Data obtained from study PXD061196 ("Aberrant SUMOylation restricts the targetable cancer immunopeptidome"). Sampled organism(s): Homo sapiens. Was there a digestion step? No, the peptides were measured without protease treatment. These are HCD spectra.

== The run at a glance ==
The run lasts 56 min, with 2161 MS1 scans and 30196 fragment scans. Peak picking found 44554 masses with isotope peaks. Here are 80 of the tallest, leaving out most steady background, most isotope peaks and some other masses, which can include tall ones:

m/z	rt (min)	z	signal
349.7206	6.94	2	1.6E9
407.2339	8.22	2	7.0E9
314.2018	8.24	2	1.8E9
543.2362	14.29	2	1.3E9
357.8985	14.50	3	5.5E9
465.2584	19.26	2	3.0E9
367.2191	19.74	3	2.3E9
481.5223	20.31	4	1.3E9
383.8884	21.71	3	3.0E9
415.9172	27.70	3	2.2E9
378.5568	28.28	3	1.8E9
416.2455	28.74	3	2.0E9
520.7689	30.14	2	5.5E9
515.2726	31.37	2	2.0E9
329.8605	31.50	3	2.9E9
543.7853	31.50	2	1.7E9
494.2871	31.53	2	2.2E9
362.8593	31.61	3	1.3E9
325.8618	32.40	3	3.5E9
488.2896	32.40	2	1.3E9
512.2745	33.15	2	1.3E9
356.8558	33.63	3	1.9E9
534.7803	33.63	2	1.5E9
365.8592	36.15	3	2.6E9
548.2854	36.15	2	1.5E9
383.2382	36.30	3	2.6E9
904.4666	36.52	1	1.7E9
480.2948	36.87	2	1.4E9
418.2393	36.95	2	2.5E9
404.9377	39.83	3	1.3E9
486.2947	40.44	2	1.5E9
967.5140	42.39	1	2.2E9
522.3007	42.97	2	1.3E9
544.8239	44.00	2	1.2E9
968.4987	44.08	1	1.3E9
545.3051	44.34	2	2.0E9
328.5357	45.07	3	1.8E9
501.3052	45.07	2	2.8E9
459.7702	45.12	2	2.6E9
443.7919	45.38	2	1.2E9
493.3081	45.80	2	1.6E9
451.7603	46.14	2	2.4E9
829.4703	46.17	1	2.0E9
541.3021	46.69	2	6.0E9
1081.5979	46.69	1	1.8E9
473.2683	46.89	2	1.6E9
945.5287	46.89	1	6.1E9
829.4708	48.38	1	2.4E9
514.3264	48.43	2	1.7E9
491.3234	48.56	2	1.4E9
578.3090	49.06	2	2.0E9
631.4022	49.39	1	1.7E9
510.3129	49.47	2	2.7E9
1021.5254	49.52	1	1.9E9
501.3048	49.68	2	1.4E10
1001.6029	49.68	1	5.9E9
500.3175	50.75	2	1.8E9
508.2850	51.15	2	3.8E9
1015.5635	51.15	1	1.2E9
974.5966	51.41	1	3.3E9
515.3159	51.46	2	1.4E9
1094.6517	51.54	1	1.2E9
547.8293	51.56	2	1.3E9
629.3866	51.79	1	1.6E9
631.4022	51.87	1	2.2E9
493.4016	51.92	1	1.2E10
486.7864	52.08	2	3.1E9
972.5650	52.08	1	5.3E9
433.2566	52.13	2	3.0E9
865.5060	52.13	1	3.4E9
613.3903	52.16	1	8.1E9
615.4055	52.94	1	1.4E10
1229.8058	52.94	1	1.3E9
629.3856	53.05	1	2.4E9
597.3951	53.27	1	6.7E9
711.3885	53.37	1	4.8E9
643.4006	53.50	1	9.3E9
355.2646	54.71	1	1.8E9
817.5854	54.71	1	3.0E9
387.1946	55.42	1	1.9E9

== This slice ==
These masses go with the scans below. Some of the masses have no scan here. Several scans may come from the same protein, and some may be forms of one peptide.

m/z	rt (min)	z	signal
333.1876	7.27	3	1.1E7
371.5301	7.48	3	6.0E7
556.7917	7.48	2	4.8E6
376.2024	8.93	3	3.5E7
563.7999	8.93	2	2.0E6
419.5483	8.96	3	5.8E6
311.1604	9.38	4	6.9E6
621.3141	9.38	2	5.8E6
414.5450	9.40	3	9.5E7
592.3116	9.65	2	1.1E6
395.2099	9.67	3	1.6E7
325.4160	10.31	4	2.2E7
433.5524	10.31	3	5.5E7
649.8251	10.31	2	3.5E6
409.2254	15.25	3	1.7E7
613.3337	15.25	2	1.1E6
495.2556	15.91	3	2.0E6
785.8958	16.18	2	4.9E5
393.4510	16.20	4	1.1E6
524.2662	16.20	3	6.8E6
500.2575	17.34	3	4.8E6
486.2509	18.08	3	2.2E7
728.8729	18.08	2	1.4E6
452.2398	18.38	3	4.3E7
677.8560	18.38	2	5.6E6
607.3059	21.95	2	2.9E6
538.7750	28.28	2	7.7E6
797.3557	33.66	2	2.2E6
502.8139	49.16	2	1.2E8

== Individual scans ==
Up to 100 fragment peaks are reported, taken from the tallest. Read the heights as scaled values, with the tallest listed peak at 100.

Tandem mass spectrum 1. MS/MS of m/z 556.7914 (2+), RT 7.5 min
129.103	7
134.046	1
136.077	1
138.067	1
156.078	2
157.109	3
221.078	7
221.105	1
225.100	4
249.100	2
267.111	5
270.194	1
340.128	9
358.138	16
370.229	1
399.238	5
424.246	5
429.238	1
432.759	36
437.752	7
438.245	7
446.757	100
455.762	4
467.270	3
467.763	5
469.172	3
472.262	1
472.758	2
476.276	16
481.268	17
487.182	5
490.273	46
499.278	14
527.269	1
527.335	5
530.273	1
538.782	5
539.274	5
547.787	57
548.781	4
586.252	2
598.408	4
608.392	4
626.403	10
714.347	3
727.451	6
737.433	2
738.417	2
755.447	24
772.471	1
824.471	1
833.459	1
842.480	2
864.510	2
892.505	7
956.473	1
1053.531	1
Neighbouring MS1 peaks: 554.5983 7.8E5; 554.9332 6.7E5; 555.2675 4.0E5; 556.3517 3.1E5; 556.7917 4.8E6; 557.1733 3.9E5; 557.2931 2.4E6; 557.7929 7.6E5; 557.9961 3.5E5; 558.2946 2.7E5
Possible sequences:
* RIEKVEHSD 99%
Protein: Beta-2-microglobulin (B2M, P61769)
Fragment annotation: 134.05 -> y(1) | 221.08 -> y(2) | 358.14 -> y(3) | 487.18 -> y(4) | 586.25 -> y(5) | 714.35 -> y(6) | 956.47 -> y(8) | 270.19 -> b(2) | 399.24 -> b(3) | 527.34 -> b(4) | 626.40 -> b(5) | 755.45 -> b(6) | 892.51 -> b(7) | 446.76 -> b(7)++ | 490.27 -> b(8)++ | 340.13 -> y(3)-H2O | 469.17 -> y(4)-H2O | 608.39 -> b(5)-H2O | 737.43 -> b(6)-H2O | 738.42 -> b(6)-NH3 | 437.75 -> b(7)-H2O++ | 438.25 -> b(7)-NH3++ | 481.27 -> b(8)-H2O++ | 598.41 -> a(5) | 727.45 -> a(6) | 864.51 -> a(7) | 547.79 -> parent-H2O++ | 225.10 -> internal-HS | 249.10 -> internal-EH-H2O | 267.11 -> internal-EH

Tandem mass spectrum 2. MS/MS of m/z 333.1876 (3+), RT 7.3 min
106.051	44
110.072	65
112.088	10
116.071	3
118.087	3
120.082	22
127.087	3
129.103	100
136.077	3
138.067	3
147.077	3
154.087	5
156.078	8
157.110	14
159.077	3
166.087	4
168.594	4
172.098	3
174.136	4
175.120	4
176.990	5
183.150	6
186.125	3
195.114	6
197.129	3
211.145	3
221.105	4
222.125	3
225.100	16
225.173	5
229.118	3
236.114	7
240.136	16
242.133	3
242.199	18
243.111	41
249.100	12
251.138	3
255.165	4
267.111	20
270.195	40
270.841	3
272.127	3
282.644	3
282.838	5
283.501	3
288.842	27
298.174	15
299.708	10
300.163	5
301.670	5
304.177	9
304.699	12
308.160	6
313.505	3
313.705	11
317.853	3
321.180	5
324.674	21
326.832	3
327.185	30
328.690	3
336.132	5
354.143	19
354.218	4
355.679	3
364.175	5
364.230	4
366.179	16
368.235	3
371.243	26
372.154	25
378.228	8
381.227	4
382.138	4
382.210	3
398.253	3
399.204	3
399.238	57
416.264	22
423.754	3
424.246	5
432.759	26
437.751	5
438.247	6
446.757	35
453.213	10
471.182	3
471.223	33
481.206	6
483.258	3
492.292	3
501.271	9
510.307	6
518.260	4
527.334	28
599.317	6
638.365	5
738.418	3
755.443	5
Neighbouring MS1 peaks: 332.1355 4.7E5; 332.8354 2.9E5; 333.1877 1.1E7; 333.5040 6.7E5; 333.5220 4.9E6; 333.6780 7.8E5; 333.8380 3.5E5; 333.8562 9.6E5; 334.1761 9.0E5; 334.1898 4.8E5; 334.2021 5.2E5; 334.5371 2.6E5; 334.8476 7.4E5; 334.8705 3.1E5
Relative to scan 1, this peptide measures about 115.03 Da lighter. The peaks in common include that scan's b(2), b(3), b(4), b(6) and b(7)++. Moved by the same mass: scan 1's y(2) to 106.05 (y(1) here), y(3) to 243.11 (y(2) here), y(4) to 372.15 (y(3) here), y(5) to 471.22 (y(4) here), y(6) to 599.32 (y(5) here).
Possible sequences:
* RIEKVEHS 95%
Protein: Beta-2-microglobulin (B2M, P61769)
Fragment annotation: 106.05 -> y(1) | 243.11 -> y(2) | 372.15 -> y(3) | 471.22 -> y(4) | 236.11 -> y(4)++ | 599.32 -> y(5) | 300.16 -> y(5)++ | 270.20 -> b(2) | 399.24 -> b(3) | 527.33 -> b(4) | 313.71 -> b(5)++ | 755.44 -> b(6) | 378.23 -> b(6)++ | 446.76 -> b(7)++ | 225.10 -> y(2)-H2O | 354.14 -> y(3)-H2O | 453.21 -> y(4)-H2O | 355.68 -> y(6)-H2O++ | 127.09 -> b(2)-NH3++ | 381.23 -> b(3)-H2O | 382.21 -> b(3)-NH3 | 510.31 -> b(4)-NH3 | 255.17 -> b(4)-H2O++ | 304.70 -> b(5)-H2O++ | 738.42 -> b(6)-NH3 | 437.75 -> b(7)-H2O++ | 438.25 -> b(7)-NH3++ | 242.20 -> a(2) | 371.24 -> a(3) | 327.19 -> parent-H2O+++ | 229.12 -> internal-VE | 249.10 -> internal-EH-H2O | 267.11 -> internal-EH | 366.18 -> internal-VEH | 110.07 -> immonium H | 112.09 -> immonium R-NH3

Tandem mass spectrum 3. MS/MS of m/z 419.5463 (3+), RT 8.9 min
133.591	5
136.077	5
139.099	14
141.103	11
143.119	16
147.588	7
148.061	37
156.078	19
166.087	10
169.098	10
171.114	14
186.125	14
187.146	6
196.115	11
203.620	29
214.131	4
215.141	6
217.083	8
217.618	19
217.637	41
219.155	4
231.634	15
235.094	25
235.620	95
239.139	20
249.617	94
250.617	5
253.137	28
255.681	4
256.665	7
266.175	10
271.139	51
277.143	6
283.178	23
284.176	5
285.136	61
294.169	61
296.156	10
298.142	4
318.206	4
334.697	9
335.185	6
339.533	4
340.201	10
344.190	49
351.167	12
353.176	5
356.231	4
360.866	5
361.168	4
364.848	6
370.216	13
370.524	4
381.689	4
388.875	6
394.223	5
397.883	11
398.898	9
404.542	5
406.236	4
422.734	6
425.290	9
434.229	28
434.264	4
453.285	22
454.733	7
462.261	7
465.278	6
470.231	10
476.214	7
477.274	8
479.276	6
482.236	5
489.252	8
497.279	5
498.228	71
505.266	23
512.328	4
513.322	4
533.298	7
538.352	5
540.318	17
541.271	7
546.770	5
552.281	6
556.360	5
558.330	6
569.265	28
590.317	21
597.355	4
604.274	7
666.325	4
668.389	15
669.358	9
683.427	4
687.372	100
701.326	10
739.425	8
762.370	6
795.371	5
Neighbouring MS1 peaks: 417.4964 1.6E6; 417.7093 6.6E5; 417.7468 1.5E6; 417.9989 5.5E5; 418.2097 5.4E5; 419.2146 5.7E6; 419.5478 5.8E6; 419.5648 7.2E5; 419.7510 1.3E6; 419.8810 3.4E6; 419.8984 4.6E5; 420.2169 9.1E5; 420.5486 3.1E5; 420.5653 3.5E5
Possible sequences:
* RHPAENGKSNF 90%
Protein: Beta-2-microglobulin (B2M, P61769)
Fragment annotation: 166.09 -> y(1) | 552.28 -> y(5) | 666.33 -> y(6) | 795.37 -> y(7) | 482.24 -> y(9)++ | 294.17 -> b(2) | 147.59 -> b(2)++ | 196.12 -> b(3)++ | 462.26 -> b(4) | 231.63 -> b(4)++ | 296.16 -> b(5)++ | 353.18 -> b(6)++ | 762.37 -> b(7) | 381.69 -> b(7)++ | 489.25 -> b(9)++ | 277.14 -> b(2)-NH3 | 266.18 -> a(2) | 434.26 -> a(4)

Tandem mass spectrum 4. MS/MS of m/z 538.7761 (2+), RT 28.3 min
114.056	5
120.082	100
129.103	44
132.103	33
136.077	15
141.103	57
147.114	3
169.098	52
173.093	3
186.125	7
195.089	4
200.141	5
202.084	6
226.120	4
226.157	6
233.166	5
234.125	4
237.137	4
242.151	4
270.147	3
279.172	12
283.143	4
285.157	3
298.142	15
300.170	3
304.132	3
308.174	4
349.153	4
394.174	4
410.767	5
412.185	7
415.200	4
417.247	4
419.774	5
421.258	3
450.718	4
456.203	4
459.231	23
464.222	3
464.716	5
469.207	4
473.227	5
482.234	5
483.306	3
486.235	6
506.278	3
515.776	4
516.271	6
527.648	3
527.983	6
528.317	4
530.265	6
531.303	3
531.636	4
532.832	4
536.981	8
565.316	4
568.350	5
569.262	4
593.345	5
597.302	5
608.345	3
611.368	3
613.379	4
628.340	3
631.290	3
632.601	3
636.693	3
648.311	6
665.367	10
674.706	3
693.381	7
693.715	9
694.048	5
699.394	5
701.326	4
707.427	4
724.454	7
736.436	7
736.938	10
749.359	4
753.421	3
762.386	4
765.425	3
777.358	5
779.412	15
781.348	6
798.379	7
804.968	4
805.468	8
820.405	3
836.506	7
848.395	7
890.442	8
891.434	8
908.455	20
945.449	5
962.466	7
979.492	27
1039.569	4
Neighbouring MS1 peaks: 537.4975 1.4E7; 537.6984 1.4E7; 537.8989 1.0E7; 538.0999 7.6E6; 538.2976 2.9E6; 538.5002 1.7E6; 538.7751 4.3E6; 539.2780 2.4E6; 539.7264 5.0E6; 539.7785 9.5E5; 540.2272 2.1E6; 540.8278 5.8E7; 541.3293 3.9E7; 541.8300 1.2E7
Possible sequences:
* PAENGKSNFL 99%
Protein: Beta-2-microglobulin (B2M, P61769)
Fragment annotation: 132.10 -> y(1) | 279.17 -> y(2) | 608.35 -> y(5) | 665.37 -> y(6) | 779.41 -> y(7) | 908.46 -> y(8) | 979.49 -> y(9) | 169.10 -> b(2) | 298.14 -> b(3) | 412.19 -> b(4) | 469.21 -> b(5) | 597.30 -> b(6) | 798.38 -> b(8) | 945.45 -> b(9) | 473.23 -> b(9)++ | 762.39 -> y(7)-NH3 | 890.44 -> y(8)-H2O | 891.43 -> y(8)-NH3 | 962.47 -> y(9)-NH3 | 394.17 -> b(4)-H2O | 781.35 -> b(8)-NH3 | 464.22 -> b(9)-H2O++ | 464.72 -> b(9)-NH3++ | 141.10 -> a(2) | 270.15 -> a(3) | 530.27 -> parent-NH3++ | 186.13 -> internal-GK | 202.08 -> internal-SN | 300.17 -> internal-NGK | 349.15 -> internal-SNF | 120.08 -> immonium F

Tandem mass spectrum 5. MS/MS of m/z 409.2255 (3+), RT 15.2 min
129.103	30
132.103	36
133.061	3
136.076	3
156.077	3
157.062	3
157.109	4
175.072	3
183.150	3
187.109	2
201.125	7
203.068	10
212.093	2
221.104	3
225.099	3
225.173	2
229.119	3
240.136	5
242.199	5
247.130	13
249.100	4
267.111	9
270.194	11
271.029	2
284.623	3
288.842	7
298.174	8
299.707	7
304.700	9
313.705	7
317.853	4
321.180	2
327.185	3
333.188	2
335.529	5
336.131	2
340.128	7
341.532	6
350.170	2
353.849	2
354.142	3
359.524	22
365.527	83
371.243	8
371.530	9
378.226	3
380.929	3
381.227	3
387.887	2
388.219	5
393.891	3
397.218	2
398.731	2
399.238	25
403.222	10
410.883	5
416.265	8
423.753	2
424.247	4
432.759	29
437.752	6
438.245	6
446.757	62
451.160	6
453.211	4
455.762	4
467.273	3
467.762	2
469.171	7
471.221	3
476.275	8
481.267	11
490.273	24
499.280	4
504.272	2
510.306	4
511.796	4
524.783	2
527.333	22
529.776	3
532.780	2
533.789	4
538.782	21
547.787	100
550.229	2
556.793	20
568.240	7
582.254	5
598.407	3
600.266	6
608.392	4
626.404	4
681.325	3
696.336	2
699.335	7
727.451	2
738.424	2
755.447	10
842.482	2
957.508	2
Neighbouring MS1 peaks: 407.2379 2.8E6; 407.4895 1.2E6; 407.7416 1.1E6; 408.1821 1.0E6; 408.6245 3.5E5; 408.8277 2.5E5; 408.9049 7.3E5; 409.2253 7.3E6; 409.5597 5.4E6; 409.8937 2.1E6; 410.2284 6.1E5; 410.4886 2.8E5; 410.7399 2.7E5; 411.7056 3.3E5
Compared with scan 1, this peptide measures about 113.09 Da heavier. Shared peaks include scan 1's b(2), b(3), b(4), b(5), b(6), b(7)++ and b(8)++. Shifted by that mass: that scan's y(1) to 247.13 (y(2) here), y(3) to 471.22 (y(4) here), y(4) to 600.27 (y(5) here), y(5) to 699.34 (y(6) here).
Possible sequences:
* RIEKVEHSDL 99%
Protein: Beta-2-microglobulin (B2M, P61769)
Fragment annotation: 132.10 -> y(1) | 247.13 -> y(2) | 471.22 -> y(4) | 600.27 -> y(5) | 699.34 -> y(6) | 350.17 -> y(6)++ | 270.19 -> b(2) | 399.24 -> b(3) | 527.33 -> b(4) | 626.40 -> b(5) | 313.71 -> b(5)++ | 755.45 -> b(6) | 378.23 -> b(6)++ | 446.76 -> b(7)++ | 490.27 -> b(8)++ | 547.79 -> b(9)++ | 229.12 -> y(2)-H2O | 453.21 -> y(4)-H2O | 582.25 -> y(5)-H2O | 681.33 -> y(6)-H2O | 381.23 -> b(3)-H2O | 510.31 -> b(4)-NH3 | 608.39 -> b(5)-H2O | 304.70 -> b(5)-H2O++ | 738.42 -> b(6)-NH3 | 437.75 -> b(7)-H2O++ | 438.25 -> b(7)-NH3++ | 481.27 -> b(8)-H2O++ | 538.78 -> b(9)-H2O++ | 242.20 -> a(2) | 371.24 -> a(3) | 598.41 -> a(5) | 727.45 -> a(6) | 403.22 -> parent-H2O+++ | 175.07 -> internal-SD-CO | 203.07 -> internal-SD | 225.10 -> internal-HS | 249.10 -> internal-EH-H2O | 267.11 -> internal-EH | 336.13 -> internal-EHS-H2O | 340.13 -> internal-HSD | 354.14 -> internal-EHS | 469.17 -> internal-EHSD

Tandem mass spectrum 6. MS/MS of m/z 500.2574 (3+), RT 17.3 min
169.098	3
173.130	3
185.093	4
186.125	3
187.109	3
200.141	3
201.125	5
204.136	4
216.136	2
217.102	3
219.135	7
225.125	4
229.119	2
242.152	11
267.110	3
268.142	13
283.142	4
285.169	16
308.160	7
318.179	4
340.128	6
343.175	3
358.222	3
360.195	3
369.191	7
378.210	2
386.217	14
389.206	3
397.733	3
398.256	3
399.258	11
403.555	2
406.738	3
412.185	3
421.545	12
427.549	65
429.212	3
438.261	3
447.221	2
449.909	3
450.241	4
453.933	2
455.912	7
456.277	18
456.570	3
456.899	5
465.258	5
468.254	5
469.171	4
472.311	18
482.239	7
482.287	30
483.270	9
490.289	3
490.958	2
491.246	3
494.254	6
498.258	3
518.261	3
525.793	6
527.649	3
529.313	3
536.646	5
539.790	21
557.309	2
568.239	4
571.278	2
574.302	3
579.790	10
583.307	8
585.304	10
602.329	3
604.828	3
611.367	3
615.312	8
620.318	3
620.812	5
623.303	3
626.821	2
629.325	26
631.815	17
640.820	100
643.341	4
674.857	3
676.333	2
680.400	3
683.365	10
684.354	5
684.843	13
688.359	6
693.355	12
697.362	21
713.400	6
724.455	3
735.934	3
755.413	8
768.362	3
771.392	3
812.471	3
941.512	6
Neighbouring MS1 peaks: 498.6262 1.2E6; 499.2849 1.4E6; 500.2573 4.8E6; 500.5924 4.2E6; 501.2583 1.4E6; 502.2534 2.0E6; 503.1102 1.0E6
Possible sequences:
* GERIEKVEHSDLS 98%
Protein: Beta-2-microglobulin (B2M, P61769)
Fragment annotation: 219.14 -> y(2) | 343.18 -> b(3) | 585.30 -> b(5) | 713.40 -> b(6) | 812.47 -> b(7) | 406.74 -> b(7)++ | 941.51 -> b(8) | 539.79 -> b(9)++ | 583.31 -> b(10)++ | 640.82 -> b(11)++ | 697.36 -> b(12)++ | 201.13 -> y(2)-H2O | 768.36 -> y(7)-H2O | 397.73 -> b(7)-H2O++ | 574.30 -> b(10)-H2O++ | 631.82 -> b(11)-H2O++ | 688.36 -> b(12)-H2O++ | 557.31 -> a(5) | 494.25 -> parent-H2O+++ | 340.13 -> internal-HSD | 469.17 -> internal-EHSD

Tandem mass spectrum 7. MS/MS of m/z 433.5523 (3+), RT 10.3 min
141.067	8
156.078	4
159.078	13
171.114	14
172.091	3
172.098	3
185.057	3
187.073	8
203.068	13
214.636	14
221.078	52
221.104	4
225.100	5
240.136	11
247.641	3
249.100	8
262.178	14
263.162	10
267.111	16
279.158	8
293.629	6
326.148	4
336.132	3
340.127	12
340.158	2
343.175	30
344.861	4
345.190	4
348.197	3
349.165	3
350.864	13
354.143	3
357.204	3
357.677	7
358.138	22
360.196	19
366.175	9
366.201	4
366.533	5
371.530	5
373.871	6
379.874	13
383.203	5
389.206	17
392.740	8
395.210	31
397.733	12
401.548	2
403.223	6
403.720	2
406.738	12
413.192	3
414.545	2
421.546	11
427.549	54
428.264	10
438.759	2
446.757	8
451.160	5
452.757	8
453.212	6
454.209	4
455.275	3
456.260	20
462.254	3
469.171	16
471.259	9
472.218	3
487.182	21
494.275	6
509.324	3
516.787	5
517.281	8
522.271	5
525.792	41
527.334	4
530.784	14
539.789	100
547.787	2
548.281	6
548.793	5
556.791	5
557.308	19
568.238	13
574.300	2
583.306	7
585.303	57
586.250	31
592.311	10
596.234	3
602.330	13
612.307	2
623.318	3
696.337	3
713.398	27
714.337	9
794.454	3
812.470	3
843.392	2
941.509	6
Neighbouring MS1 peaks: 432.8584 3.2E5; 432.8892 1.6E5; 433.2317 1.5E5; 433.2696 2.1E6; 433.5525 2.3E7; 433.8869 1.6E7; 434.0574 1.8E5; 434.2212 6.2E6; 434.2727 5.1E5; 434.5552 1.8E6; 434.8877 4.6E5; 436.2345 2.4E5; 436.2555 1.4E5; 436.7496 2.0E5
Relative to scan 1, the neutral mass is about 186.07 Da heavier. Shared peaks include that scan's y(2), y(3), y(4) and y(5). Moved by the same mass: scan 1's b(2) to 456.26 (b(4) here), b(3) to 585.30 (b(5) here), b(4) to 713.40 (b(6) here), b(5) to 812.47 (b(7) here), b(6) to 941.51 (b(8) here).
Possible sequences:
* GERIEKVEHSD 99%
Protein: Beta-2-microglobulin (B2M, P61769)
Fragment annotation: 221.08 -> y(2) | 358.14 -> y(3) | 487.18 -> y(4) | 586.25 -> y(5) | 293.63 -> y(5)++ | 357.68 -> y(6)++ | 843.39 -> y(7) | 556.79 -> y(9)++ | 371.53 -> y(9)+++ | 414.55 -> y(10)+++ | 187.07 -> b(2) | 343.18 -> b(3) | 172.09 -> b(3)++ | 456.26 -> b(4) | 585.30 -> b(5) | 713.40 -> b(6) | 357.20 -> b(6)++ | 812.47 -> b(7) | 406.74 -> b(7)++ | 941.51 -> b(8) | 471.26 -> b(8)++ | 539.79 -> b(9)++ | 583.31 -> b(10)++ | 203.07 -> y(2)-H2O | 340.13 -> y(3)-H2O | 469.17 -> y(4)-H2O | 568.24 -> y(5)-H2O | 696.34 -> y(6)-H2O | 349.17 -> y(6)-NH3++ | 413.19 -> y(7)-H2O++ | 547.79 -> y(9)-H2O++ | 548.28 -> y(9)-NH3++ | 612.31 -> y(10)-H2O++ | 326.15 -> b(3)-NH3 | 348.20 -> b(6)-H2O++ | 794.45 -> b(7)-H2O | 397.73 -> b(7)-H2O++ | 462.25 -> b(8)-H2O++ | 530.78 -> b(9)-H2O++ | 574.30 -> b(10)-H2O++ | 159.08 -> a(2) | 428.26 -> a(4) | 557.31 -> a(5) | 427.55 -> parent-H2O+++ | 225.10 -> internal-HS | 249.10 -> internal-EH-H2O | 267.11 -> internal-EH | 336.13 -> internal-EHS-H2O | 354.14 -> internal-EHS | 453.21 -> internal-VEHS | 494.28 -> internal-KVEH | 527.33 -> internal-RIEK

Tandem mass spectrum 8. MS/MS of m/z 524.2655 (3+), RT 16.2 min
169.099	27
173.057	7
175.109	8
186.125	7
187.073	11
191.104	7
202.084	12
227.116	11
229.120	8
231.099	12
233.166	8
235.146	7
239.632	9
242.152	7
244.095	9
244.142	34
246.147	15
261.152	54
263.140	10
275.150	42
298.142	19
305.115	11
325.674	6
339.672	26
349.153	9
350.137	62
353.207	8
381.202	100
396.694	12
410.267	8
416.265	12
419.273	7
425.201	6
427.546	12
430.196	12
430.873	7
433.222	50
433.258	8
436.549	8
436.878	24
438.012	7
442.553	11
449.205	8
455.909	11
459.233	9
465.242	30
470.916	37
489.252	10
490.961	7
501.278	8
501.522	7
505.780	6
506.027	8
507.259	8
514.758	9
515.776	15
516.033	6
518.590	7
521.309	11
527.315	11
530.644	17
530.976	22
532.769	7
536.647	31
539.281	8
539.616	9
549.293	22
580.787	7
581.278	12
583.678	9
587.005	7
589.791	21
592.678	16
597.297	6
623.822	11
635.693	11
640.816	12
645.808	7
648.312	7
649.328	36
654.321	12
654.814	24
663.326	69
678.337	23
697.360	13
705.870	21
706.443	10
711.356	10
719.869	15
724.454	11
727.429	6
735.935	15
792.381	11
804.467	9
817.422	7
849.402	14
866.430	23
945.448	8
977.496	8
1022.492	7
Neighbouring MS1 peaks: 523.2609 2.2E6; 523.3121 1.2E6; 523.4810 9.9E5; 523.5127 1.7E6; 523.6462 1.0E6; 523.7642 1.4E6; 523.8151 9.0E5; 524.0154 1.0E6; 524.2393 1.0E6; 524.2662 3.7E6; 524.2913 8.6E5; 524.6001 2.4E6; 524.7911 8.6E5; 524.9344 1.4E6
Possible sequences:
* SRHPAENGKSNFLN 99%
Protein: Beta-2-microglobulin (B2M, P61769)
Fragment annotation: 246.15 -> y(2) | 507.26 -> y(4) | 1022.49 -> y(9) | 244.14 -> b(2) | 381.20 -> b(3) | 191.10 -> b(3)++ | 239.63 -> b(4)++ | 549.29 -> b(5) | 275.15 -> b(5)++ | 678.34 -> b(6) | 339.67 -> b(6)++ | 792.38 -> b(7) | 396.69 -> b(7)++ | 849.40 -> b(8) | 425.20 -> b(8)++ | 977.50 -> b(9) | 489.25 -> b(9)++ | 532.77 -> b(10)++ | 589.79 -> b(11)++ | 663.33 -> b(12)++ | 719.87 -> b(13)++ | 229.12 -> y(2)-NH3 | 227.12 -> b(2)-NH3 | 580.79 -> b(11)-H2O++ | 581.28 -> b(11)-NH3++ | 654.32 -> b(12)-H2O++ | 654.81 -> b(12)-NH3++ | 711.36 -> b(13)-NH3++ | 353.21 -> a(3) | 518.59 -> parent-NH3+++ | 298.14 -> internal-PAE | 349.15 -> internal-SNF

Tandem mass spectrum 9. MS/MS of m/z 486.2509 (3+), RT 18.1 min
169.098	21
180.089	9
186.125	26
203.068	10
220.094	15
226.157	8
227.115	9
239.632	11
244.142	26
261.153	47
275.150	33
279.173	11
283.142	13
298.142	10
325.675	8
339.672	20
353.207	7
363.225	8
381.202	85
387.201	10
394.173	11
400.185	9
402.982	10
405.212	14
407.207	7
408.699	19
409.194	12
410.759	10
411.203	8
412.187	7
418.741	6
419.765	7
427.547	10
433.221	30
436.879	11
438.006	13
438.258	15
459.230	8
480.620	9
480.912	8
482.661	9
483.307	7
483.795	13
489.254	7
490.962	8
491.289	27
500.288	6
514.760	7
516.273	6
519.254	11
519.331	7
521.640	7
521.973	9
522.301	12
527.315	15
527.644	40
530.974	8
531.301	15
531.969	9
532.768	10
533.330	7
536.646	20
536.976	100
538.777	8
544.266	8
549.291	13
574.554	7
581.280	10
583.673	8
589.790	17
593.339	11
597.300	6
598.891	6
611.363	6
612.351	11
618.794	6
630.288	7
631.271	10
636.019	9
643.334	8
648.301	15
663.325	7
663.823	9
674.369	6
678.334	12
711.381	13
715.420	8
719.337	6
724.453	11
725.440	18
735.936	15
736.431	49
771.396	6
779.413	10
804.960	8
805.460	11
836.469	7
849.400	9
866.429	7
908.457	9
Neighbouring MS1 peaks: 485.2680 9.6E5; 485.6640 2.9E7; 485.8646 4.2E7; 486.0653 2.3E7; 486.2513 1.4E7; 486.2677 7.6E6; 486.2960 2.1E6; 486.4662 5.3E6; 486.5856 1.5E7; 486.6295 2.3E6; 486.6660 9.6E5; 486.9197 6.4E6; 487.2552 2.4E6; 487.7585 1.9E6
Compared with scan 8, the neutral mass is about 114.04 Da lighter. Shared peaks include scan 8's b(5)++, b(6), b(6)++, b(8), b(9)++, b(10)++, b(11)++ and b(12)++. Moved by the same mass: scan 8's y(9) to 908.46 (y(8) here).
Possible sequences:
* SRHPAENGKSNFL 99%
Protein: Beta-2-microglobulin (B2M, P61769)
Fragment annotation: 279.17 -> y(2) | 779.41 -> y(7) | 908.46 -> y(8) | 538.78 -> y(10)++ | 244.14 -> b(2) | 381.20 -> b(3) | 239.63 -> b(4)++ | 549.29 -> b(5) | 275.15 -> b(5)++ | 678.33 -> b(6) | 339.67 -> b(6)++ | 849.40 -> b(8) | 489.25 -> b(9)++ | 532.77 -> b(10)++ | 589.79 -> b(11)++ | 663.33 -> b(12)++ | 227.12 -> b(2)-NH3 | 581.28 -> b(11)-NH3++ | 353.21 -> a(3) | 298.14 -> internal-PAE | 387.20 -> internal-NGKS | 412.19 -> internal-PAEN | 597.30 -> internal-PAENGK | 663.82 -> b(12)++ M+1

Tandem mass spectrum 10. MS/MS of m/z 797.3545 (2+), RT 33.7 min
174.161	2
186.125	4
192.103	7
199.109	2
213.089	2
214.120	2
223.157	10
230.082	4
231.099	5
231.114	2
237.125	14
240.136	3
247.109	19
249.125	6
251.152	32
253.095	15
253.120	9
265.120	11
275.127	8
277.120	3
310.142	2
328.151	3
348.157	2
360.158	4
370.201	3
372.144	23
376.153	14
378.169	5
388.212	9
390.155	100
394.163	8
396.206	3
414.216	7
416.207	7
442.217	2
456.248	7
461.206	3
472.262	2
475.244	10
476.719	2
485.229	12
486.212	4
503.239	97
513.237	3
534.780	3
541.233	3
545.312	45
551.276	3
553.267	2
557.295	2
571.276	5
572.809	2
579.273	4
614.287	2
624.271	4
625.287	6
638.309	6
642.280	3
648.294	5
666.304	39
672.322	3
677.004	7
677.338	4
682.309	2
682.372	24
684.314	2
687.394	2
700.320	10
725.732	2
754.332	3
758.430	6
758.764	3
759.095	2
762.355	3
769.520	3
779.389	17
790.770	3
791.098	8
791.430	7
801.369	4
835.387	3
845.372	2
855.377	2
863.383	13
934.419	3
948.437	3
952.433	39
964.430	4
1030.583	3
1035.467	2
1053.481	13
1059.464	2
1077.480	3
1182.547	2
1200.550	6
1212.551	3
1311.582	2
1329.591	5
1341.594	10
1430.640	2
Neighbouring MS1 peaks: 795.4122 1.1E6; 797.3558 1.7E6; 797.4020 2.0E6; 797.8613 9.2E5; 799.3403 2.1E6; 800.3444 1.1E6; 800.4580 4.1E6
Possible sequences:
* YTEFTPTEKDEYA 99%
Protein: Beta-2-microglobulin (B2M, P61769)
Fragment annotation: 253.12 -> y(2) | 625.29 -> y(5) | 754.33 -> y(6) | 855.38 -> y(7) | 952.43 -> y(8) | 476.72 -> y(8)++ | 1053.48 -> y(9) | 1200.55 -> y(10) | 1329.59 -> y(11) | 1430.64 -> y(12) | 265.12 -> b(2) | 394.16 -> b(3) | 541.23 -> b(4) | 642.28 -> b(5) | 1212.55 -> b(10) | 1341.59 -> b(11) | 934.42 -> y(8)-H2O | 1035.47 -> y(9)-H2O | 1182.55 -> y(10)-H2O | 1311.58 -> y(11)-H2O | 247.11 -> b(2)-H2O | 376.15 -> b(3)-H2O | 624.27 -> b(5)-H2O | 237.13 -> a(2) | 513.24 -> a(4) | 614.29 -> a(5) | 310.14 -> internal-PTE-H2O | 328.15 -> internal-PTE | 360.16 -> internal-TEF-H2O | 378.17 -> internal-TEF | 456.25 -> internal-PTEK | 571.28 -> internal-PTEKD | 700.32 -> internal-PTEKDE

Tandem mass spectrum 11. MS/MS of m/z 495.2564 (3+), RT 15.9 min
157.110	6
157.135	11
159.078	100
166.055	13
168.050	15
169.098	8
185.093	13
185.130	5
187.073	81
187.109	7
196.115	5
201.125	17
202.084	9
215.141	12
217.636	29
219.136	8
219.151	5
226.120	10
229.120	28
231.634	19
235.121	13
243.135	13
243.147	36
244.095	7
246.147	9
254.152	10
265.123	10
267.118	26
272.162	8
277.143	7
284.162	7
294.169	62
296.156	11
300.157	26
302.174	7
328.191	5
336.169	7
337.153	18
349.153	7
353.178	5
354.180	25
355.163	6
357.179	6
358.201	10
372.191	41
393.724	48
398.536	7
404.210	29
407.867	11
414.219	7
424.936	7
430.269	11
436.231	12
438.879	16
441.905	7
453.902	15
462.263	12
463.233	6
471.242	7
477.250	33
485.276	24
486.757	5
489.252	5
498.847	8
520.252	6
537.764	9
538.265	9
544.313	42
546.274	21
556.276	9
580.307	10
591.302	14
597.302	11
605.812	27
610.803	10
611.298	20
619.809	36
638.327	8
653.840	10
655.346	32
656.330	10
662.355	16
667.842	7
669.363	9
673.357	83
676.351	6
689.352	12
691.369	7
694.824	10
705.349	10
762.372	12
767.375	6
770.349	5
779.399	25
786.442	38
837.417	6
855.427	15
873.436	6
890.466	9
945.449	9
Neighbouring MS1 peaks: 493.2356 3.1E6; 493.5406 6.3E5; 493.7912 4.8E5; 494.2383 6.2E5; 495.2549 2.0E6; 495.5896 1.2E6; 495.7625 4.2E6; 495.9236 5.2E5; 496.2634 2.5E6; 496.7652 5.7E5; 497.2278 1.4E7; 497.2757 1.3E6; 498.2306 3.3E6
Relative to scan 8, the neutral mass is about 87.03 Da lighter. The peaks in common include that scan's y(2). Shifted by that mass, divided by the ion's charge: that scan's b(3) to 294.17 (b(2) here), b(4)++ to 196.12 (b(3)++ here), b(5) to 462.26 (b(4) here), b(5)++ to 231.63 (b(4)++ here), b(6) to 591.30 (b(5) here).
Possible sequences:
* RHPAENGKSNFLN 99%
Protein: Beta-2-microglobulin (B2M, P61769)
Fragment annotation: 246.15 -> y(2) | 294.17 -> b(2) | 196.12 -> b(3)++ | 462.26 -> b(4) | 231.63 -> b(4)++ | 591.30 -> b(5) | 296.16 -> b(5)++ | 705.35 -> b(6) | 353.18 -> b(6)++ | 762.37 -> b(7) | 890.47 -> b(8) | 489.25 -> b(9)++ | 546.27 -> b(10)++ | 619.81 -> b(11)++ | 676.35 -> b(12)++ | 229.12 -> y(2)-NH3 | 538.27 -> y(10)-H2O++ | 277.14 -> b(2)-NH3 | 187.11 -> b(3)-H2O++ | 873.44 -> b(8)-NH3 | 537.76 -> b(10)-NH3++ | 610.80 -> b(11)-H2O++ | 611.30 -> b(11)-NH3++ | 667.84 -> b(12)-NH3++ | 349.15 -> internal-SNF | 477.25 -> internal-KSNF | 597.30 -> internal-PAENGK

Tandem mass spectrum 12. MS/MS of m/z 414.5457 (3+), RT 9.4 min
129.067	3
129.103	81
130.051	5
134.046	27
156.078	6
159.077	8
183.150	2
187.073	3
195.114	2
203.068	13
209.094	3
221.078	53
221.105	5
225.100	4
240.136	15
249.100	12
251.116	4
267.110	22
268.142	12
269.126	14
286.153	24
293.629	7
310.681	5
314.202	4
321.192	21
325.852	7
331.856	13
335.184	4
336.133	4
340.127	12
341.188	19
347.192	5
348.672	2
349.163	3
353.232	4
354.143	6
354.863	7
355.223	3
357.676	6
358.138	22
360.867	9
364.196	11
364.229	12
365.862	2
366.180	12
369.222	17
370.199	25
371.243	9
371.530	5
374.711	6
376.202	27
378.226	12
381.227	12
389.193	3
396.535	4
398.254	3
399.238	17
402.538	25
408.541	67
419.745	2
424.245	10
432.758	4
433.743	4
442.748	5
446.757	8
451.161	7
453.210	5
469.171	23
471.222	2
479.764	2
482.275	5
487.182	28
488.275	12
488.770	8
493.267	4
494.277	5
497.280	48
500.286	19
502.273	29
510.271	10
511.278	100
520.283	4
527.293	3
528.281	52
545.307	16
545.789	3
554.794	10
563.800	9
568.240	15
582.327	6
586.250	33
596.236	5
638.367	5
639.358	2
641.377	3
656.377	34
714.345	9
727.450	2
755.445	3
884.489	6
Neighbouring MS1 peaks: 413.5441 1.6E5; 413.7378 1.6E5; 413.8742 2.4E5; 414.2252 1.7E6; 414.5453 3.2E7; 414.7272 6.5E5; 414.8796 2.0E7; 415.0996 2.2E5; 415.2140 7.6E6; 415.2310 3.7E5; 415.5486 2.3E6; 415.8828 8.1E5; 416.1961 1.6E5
Against scan 7, the neutral mass is about 57.02 Da lighter. Shared peaks include scan 7's y(2), y(3), y(4), y(5), y(5)++, y(6)++ and y(9)+++. Moved by the same mass: scan 7's b(3) to 286.15 (b(2) here), b(4) to 399.24 (b(3) here), b(5) to 528.28 (b(4) here), b(6) to 656.38 (b(5) here), b(7) to 755.45 (b(6) here).
Possible sequences:
* ERIEKVEHSD 99%
Protein: Beta-2-microglobulin (B2M, P61769)
Fragment annotation: 134.05 -> y(1) | 221.08 -> y(2) | 358.14 -> y(3) | 487.18 -> y(4) | 586.25 -> y(5) | 293.63 -> y(5)++ | 714.35 -> y(6) | 357.68 -> y(6)++ | 371.53 -> y(9)+++ | 286.15 -> b(2) | 399.24 -> b(3) | 528.28 -> b(4) | 656.38 -> b(5) | 755.45 -> b(6) | 378.23 -> b(6)++ | 884.49 -> b(7) | 442.75 -> b(7)++ | 511.28 -> b(8)++ | 554.79 -> b(9)++ | 203.07 -> y(2)-H2O | 340.13 -> y(3)-H2O | 469.17 -> y(4)-H2O | 568.24 -> y(5)-H2O | 348.67 -> y(6)-H2O++ | 349.16 -> y(6)-NH3++ | 268.14 -> b(2)-H2O | 269.13 -> b(2)-NH3 | 381.23 -> b(3)-H2O | 510.27 -> b(4)-H2O | 638.37 -> b(5)-H2O | 369.22 -> b(6)-H2O++ | 433.74 -> b(7)-H2O++ | 502.27 -> b(8)-H2O++ | 545.79 -> b(9)-H2O++ | 371.24 -> a(3) | 500.29 -> a(4) | 727.45 -> a(6) | 408.54 -> parent-H2O+++ | 225.10 -> internal-HS | 249.10 -> internal-EH-H2O | 267.11 -> internal-EH | 336.13 -> internal-EHS-H2O | 354.14 -> internal-EHS | 366.18 -> internal-VEH | 453.21 -> internal-VEHS | 494.28 -> internal-KVEH

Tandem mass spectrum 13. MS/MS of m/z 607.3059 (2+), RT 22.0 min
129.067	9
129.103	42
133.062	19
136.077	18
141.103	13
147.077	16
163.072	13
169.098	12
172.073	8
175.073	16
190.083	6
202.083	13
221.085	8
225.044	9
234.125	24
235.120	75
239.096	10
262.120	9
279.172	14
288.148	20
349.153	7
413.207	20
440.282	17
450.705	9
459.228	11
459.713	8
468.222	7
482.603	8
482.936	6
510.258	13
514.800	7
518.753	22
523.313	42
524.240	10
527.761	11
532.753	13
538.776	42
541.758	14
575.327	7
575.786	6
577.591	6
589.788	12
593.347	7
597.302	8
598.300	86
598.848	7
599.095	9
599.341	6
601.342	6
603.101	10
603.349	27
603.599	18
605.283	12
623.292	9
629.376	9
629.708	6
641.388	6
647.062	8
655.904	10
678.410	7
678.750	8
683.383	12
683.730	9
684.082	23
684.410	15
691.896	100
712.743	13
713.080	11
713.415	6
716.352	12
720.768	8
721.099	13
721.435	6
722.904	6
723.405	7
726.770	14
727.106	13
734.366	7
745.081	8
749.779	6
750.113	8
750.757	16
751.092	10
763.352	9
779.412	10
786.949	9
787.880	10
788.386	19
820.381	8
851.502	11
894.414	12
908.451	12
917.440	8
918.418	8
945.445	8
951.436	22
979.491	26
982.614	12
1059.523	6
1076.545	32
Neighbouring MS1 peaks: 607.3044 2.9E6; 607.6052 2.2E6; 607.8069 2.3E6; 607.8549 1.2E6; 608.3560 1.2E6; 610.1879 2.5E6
Against scan 4, this peptide measures about 137.06 Da heavier. Shared peaks include scan 4's y(2), y(7), y(8) and y(9). Shifted by that mass, divided by the ion's charge: that scan's b(6) to 734.37 (b(7) here), b(9)++ to 541.76 (b(10)++ here).
Possible sequences:
* HPAENGKSNFL 99%
Protein: Beta-2-microglobulin (B2M, P61769)
Fragment annotation: 279.17 -> y(2) | 779.41 -> y(7) | 908.45 -> y(8) | 979.49 -> y(9) | 1076.55 -> y(10) | 538.78 -> y(10)++ | 235.12 -> b(2) | 734.37 -> b(7) | 468.22 -> b(9)++ | 541.76 -> b(10)++ | 1059.52 -> y(10)-NH3 | 288.15 -> b(3)-H2O | 716.35 -> b(7)-H2O | 918.42 -> b(9)-NH3 | 459.71 -> b(9)-NH3++ | 532.75 -> b(10)-H2O++ | 598.30 -> parent-H2O++ | 349.15 -> internal-SNF | 597.30 -> internal-PAENGK

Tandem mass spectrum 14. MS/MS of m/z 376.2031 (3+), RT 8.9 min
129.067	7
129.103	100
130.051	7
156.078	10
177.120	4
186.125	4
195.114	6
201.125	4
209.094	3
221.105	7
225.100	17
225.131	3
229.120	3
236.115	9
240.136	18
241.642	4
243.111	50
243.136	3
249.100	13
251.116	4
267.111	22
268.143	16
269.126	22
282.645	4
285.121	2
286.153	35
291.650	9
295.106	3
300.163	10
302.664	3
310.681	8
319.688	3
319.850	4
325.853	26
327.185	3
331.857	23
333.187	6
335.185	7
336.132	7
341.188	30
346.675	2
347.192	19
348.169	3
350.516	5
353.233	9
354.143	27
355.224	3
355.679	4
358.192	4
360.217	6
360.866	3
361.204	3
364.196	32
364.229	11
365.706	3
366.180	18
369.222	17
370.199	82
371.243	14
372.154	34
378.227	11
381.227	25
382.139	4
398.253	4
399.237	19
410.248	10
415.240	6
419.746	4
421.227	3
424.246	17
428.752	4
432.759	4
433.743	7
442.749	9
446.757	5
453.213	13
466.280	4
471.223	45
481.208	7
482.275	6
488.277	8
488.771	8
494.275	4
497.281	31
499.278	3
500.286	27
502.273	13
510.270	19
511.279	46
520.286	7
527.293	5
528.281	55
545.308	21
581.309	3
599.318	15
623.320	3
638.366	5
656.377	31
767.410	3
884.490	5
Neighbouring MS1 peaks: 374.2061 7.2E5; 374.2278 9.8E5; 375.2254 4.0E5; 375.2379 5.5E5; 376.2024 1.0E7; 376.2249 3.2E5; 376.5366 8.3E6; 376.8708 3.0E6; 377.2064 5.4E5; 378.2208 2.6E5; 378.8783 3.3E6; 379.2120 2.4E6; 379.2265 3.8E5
Relative to scan 12, this peptide measures about 115.03 Da lighter. Shared peaks include that scan's b(2), b(3), b(4), b(5), b(6)++, b(7), b(7)++ and b(8)++. Moved by the same mass, divided by the ion's charge: that scan's y(3) to 243.11 (y(2) here), y(4) to 372.15 (y(3) here), y(5) to 471.22 (y(4) here), y(5)++ to 236.12 (y(4)++ here), y(6) to 599.32 (y(5) here).
Possible sequences:
* ERIEKVEHS 99%
Protein: Beta-2-microglobulin (B2M, P61769)
Fragment annotation: 243.11 -> y(2) | 372.15 -> y(3) | 471.22 -> y(4) | 236.12 -> y(4)++ | 599.32 -> y(5) | 300.16 -> y(5)++ | 421.23 -> y(7)++ | 499.28 -> y(8)++ | 333.19 -> y(8)+++ | 286.15 -> b(2) | 399.24 -> b(3) | 528.28 -> b(4) | 656.38 -> b(5) | 378.23 -> b(6)++ | 884.49 -> b(7) | 442.75 -> b(7)++ | 511.28 -> b(8)++ | 225.10 -> y(2)-H2O | 354.14 -> y(3)-H2O | 453.21 -> y(4)-H2O | 581.31 -> y(5)-H2O | 291.65 -> y(5)-NH3++ | 355.68 -> y(6)-H2O++ | 268.14 -> b(2)-H2O | 269.13 -> b(2)-NH3 | 381.23 -> b(3)-H2O | 510.27 -> b(4)-H2O | 638.37 -> b(5)-H2O | 319.69 -> b(5)-H2O++ | 369.22 -> b(6)-H2O++ | 433.74 -> b(7)-H2O++ | 502.27 -> b(8)-H2O++ | 371.24 -> a(3) | 500.29 -> a(4) | 370.20 -> parent-H2O+++ | 201.13 -> internal-VE-CO | 229.12 -> internal-VE | 243.14 -> internal-IE | 249.10 -> internal-EH-H2O | 267.11 -> internal-EH | 348.17 -> internal-VEH-H2O | 366.18 -> internal-VEH | 494.28 -> internal-KVEH

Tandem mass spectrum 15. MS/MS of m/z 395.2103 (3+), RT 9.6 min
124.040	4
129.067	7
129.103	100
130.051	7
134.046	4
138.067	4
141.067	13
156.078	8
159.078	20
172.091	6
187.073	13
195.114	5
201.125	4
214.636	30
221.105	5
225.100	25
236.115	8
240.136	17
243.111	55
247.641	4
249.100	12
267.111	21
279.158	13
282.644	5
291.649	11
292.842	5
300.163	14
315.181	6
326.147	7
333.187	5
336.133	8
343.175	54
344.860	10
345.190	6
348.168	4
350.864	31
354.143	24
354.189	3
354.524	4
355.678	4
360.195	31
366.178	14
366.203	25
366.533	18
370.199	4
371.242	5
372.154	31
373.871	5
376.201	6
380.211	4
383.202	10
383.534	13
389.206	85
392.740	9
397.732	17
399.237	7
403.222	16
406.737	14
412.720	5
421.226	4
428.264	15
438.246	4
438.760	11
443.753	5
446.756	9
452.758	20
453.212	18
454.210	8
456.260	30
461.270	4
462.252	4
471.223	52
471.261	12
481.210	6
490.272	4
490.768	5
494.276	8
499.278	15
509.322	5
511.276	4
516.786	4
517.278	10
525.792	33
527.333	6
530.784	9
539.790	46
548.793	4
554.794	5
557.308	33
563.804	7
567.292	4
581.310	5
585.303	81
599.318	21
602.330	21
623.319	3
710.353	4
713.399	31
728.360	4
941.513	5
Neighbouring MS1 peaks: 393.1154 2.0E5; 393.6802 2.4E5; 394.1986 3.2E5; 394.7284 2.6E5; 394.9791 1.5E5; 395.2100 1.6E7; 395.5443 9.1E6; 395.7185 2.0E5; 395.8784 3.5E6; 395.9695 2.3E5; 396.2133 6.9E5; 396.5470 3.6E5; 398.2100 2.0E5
Relative to scan 14, the neutral mass is about 57.02 Da heavier. The peaks in common include that scan's y(3), y(4), y(4)++, y(5), y(5)++, y(7)++, y(8)++ and y(8)+++. Moved by the same mass, divided by the ion's charge: that scan's b(2) to 343.18 (b(3) here), b(3) to 456.26 (b(4) here), b(4) to 585.30 (b(5) here), b(5) to 713.40 (b(6) here), b(6)++ to 406.74 (b(7)++ here).
Possible sequences:
* GERIEKVEHS 99%
Protein: Beta-2-microglobulin (B2M, P61769)
Fragment annotation: 243.11 -> y(2) | 372.15 -> y(3) | 471.22 -> y(4) | 236.12 -> y(4)++ | 599.32 -> y(5) | 300.16 -> y(5)++ | 728.36 -> y(6) | 421.23 -> y(7)++ | 499.28 -> y(8)++ | 333.19 -> y(8)+++ | 563.80 -> y(9)++ | 376.20 -> y(9)+++ | 187.07 -> b(2) | 343.18 -> b(3) | 172.09 -> b(3)++ | 456.26 -> b(4) | 585.30 -> b(5) | 713.40 -> b(6) | 406.74 -> b(7)++ | 941.51 -> b(8) | 471.26 -> b(8)++ | 539.79 -> b(9)++ | 225.10 -> y(2)-H2O | 354.14 -> y(3)-H2O | 453.21 -> y(4)-H2O | 581.31 -> y(5)-H2O | 291.65 -> y(5)-NH3++ | 710.35 -> y(6)-H2O | 355.68 -> y(6)-H2O++ | 490.27 -> y(8)-H2O++ | 490.77 -> y(8)-NH3++ | 554.79 -> y(9)-H2O++ | 326.15 -> b(3)-NH3 | 438.25 -> b(4)-H2O | 567.29 -> b(5)-H2O | 397.73 -> b(7)-H2O++ | 462.25 -> b(8)-H2O++ | 530.78 -> b(9)-H2O++ | 159.08 -> a(2) | 315.18 -> a(3) | 428.26 -> a(4) | 557.31 -> a(5) | 389.21 -> parent-H2O+++ | 249.10 -> internal-EH-H2O | 267.11 -> internal-EH | 348.17 -> internal-VEH-H2O | 366.18 -> internal-VEH | 399.24 -> internal-ERI | 494.28 -> internal-KVEH | 527.33 -> internal-RIEK

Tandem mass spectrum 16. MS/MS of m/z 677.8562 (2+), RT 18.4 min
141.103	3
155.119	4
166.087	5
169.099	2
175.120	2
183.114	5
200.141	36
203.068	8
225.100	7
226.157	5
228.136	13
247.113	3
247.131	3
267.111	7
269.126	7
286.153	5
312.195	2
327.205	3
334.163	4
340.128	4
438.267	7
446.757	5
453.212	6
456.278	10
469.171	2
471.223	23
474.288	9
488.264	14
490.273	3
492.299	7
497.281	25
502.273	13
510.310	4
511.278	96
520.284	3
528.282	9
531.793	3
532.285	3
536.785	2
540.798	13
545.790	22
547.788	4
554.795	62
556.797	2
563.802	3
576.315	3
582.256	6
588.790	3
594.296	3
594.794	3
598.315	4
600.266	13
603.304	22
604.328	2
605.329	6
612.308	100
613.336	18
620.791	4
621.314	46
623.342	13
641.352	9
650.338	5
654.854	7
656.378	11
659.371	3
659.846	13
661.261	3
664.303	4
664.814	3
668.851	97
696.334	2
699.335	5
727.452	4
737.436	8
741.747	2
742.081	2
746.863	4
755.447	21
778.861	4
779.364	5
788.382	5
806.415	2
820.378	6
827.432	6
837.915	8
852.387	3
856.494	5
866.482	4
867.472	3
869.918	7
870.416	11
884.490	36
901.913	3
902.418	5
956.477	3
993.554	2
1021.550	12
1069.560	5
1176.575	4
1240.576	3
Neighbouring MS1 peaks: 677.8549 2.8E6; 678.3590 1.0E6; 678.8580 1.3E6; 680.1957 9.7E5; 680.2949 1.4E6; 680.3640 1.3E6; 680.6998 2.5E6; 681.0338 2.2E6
Compared with scan 12, this peptide measures about 113.08 Da heavier. Shared peaks include that scan's b(2), b(4), b(5), b(6), b(7), b(8)++ and b(9)++. Shifted by that mass: scan 12's y(1) to 247.13 (y(2) here), y(2) to 334.16 (y(3) here), y(3) to 471.22 (y(4) here), y(4) to 600.27 (y(5) here), y(5) to 699.34 (y(6) here).
Possible sequences:
* ERIEKVEHSDL 99%
Protein: Beta-2-microglobulin (B2M, P61769)
Fragment annotation: 247.13 -> y(2) | 334.16 -> y(3) | 471.22 -> y(4) | 600.27 -> y(5) | 699.34 -> y(6) | 827.43 -> y(7) | 956.48 -> y(8) | 1069.56 -> y(9) | 613.34 -> y(10)++ | 286.15 -> b(2) | 528.28 -> b(4) | 656.38 -> b(5) | 755.45 -> b(6) | 884.49 -> b(7) | 1021.55 -> b(8) | 511.28 -> b(8)++ | 554.80 -> b(9)++ | 612.31 -> b(10)++ | 453.21 -> y(4)-H2O | 582.26 -> y(5)-H2O | 604.33 -> y(10)-H2O++ | 269.13 -> b(2)-NH3 | 737.44 -> b(6)-H2O | 866.48 -> b(7)-H2O | 867.47 -> b(7)-NH3 | 502.27 -> b(8)-H2O++ | 545.79 -> b(9)-H2O++ | 603.30 -> b(10)-H2O++ | 727.45 -> a(6) | 856.49 -> a(7) | 993.55 -> a(8) | 668.85 -> parent-H2O++ | 203.07 -> internal-SD | 225.10 -> internal-HS | 267.11 -> internal-EH | 340.13 -> internal-HSD | 469.17 -> internal-EHSD

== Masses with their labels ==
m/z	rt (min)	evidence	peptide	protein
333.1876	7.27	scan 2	RIEKVEHS	B2M
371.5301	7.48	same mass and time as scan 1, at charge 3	RIEKVEHSD	B2M
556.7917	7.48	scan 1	RIEKVEHSD	B2M
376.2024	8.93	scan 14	ERIEKVEHS	B2M
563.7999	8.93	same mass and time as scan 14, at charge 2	ERIEKVEHS	B2M
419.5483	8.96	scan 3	RHPAENGKSNF	B2M
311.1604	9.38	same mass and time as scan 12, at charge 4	ERIEKVEHSD	B2M
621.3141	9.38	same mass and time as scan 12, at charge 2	ERIEKVEHSD	B2M
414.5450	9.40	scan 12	ERIEKVEHSD	B2M
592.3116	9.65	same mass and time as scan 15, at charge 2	GERIEKVEHS	B2M
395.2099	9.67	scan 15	GERIEKVEHS	B2M
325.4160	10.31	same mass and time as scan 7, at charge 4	GERIEKVEHSD	B2M
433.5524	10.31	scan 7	GERIEKVEHSD	B2M
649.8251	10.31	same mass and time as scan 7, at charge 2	GERIEKVEHSD	B2M
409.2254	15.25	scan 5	RIEKVEHSDL	B2M
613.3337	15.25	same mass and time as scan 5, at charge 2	RIEKVEHSDL	B2M
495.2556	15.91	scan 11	RHPAENGKSNFLN	B2M
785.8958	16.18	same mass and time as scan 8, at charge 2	SRHPAENGKSNFLN	B2M
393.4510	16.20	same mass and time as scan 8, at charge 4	SRHPAENGKSNFLN	B2M
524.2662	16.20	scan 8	SRHPAENGKSNFLN	B2M
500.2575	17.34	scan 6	GERIEKVEHSDLS	B2M
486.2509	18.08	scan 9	SRHPAENGKSNFL	B2M
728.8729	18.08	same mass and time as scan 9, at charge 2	SRHPAENGKSNFL	B2M
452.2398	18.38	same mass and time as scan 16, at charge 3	ERIEKVEHSDL	B2M
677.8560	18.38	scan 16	ERIEKVEHSDL	B2M
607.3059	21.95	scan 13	HPAENGKSNFL	B2M
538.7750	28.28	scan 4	PAENGKSNFL	B2M
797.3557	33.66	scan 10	YTEFTPTEKDEYA	B2M
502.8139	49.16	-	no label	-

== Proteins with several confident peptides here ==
- Scans 1, 2, 3, 4, 5, 6, 7, 8, 9, 10, 11, 12, 13, 14, 15 and 16: 16 peptides of Beta-2-microglobulin (B2M, P61769). These scans cover residues 31-44, 63-75 and 87-99 of its 119 residues.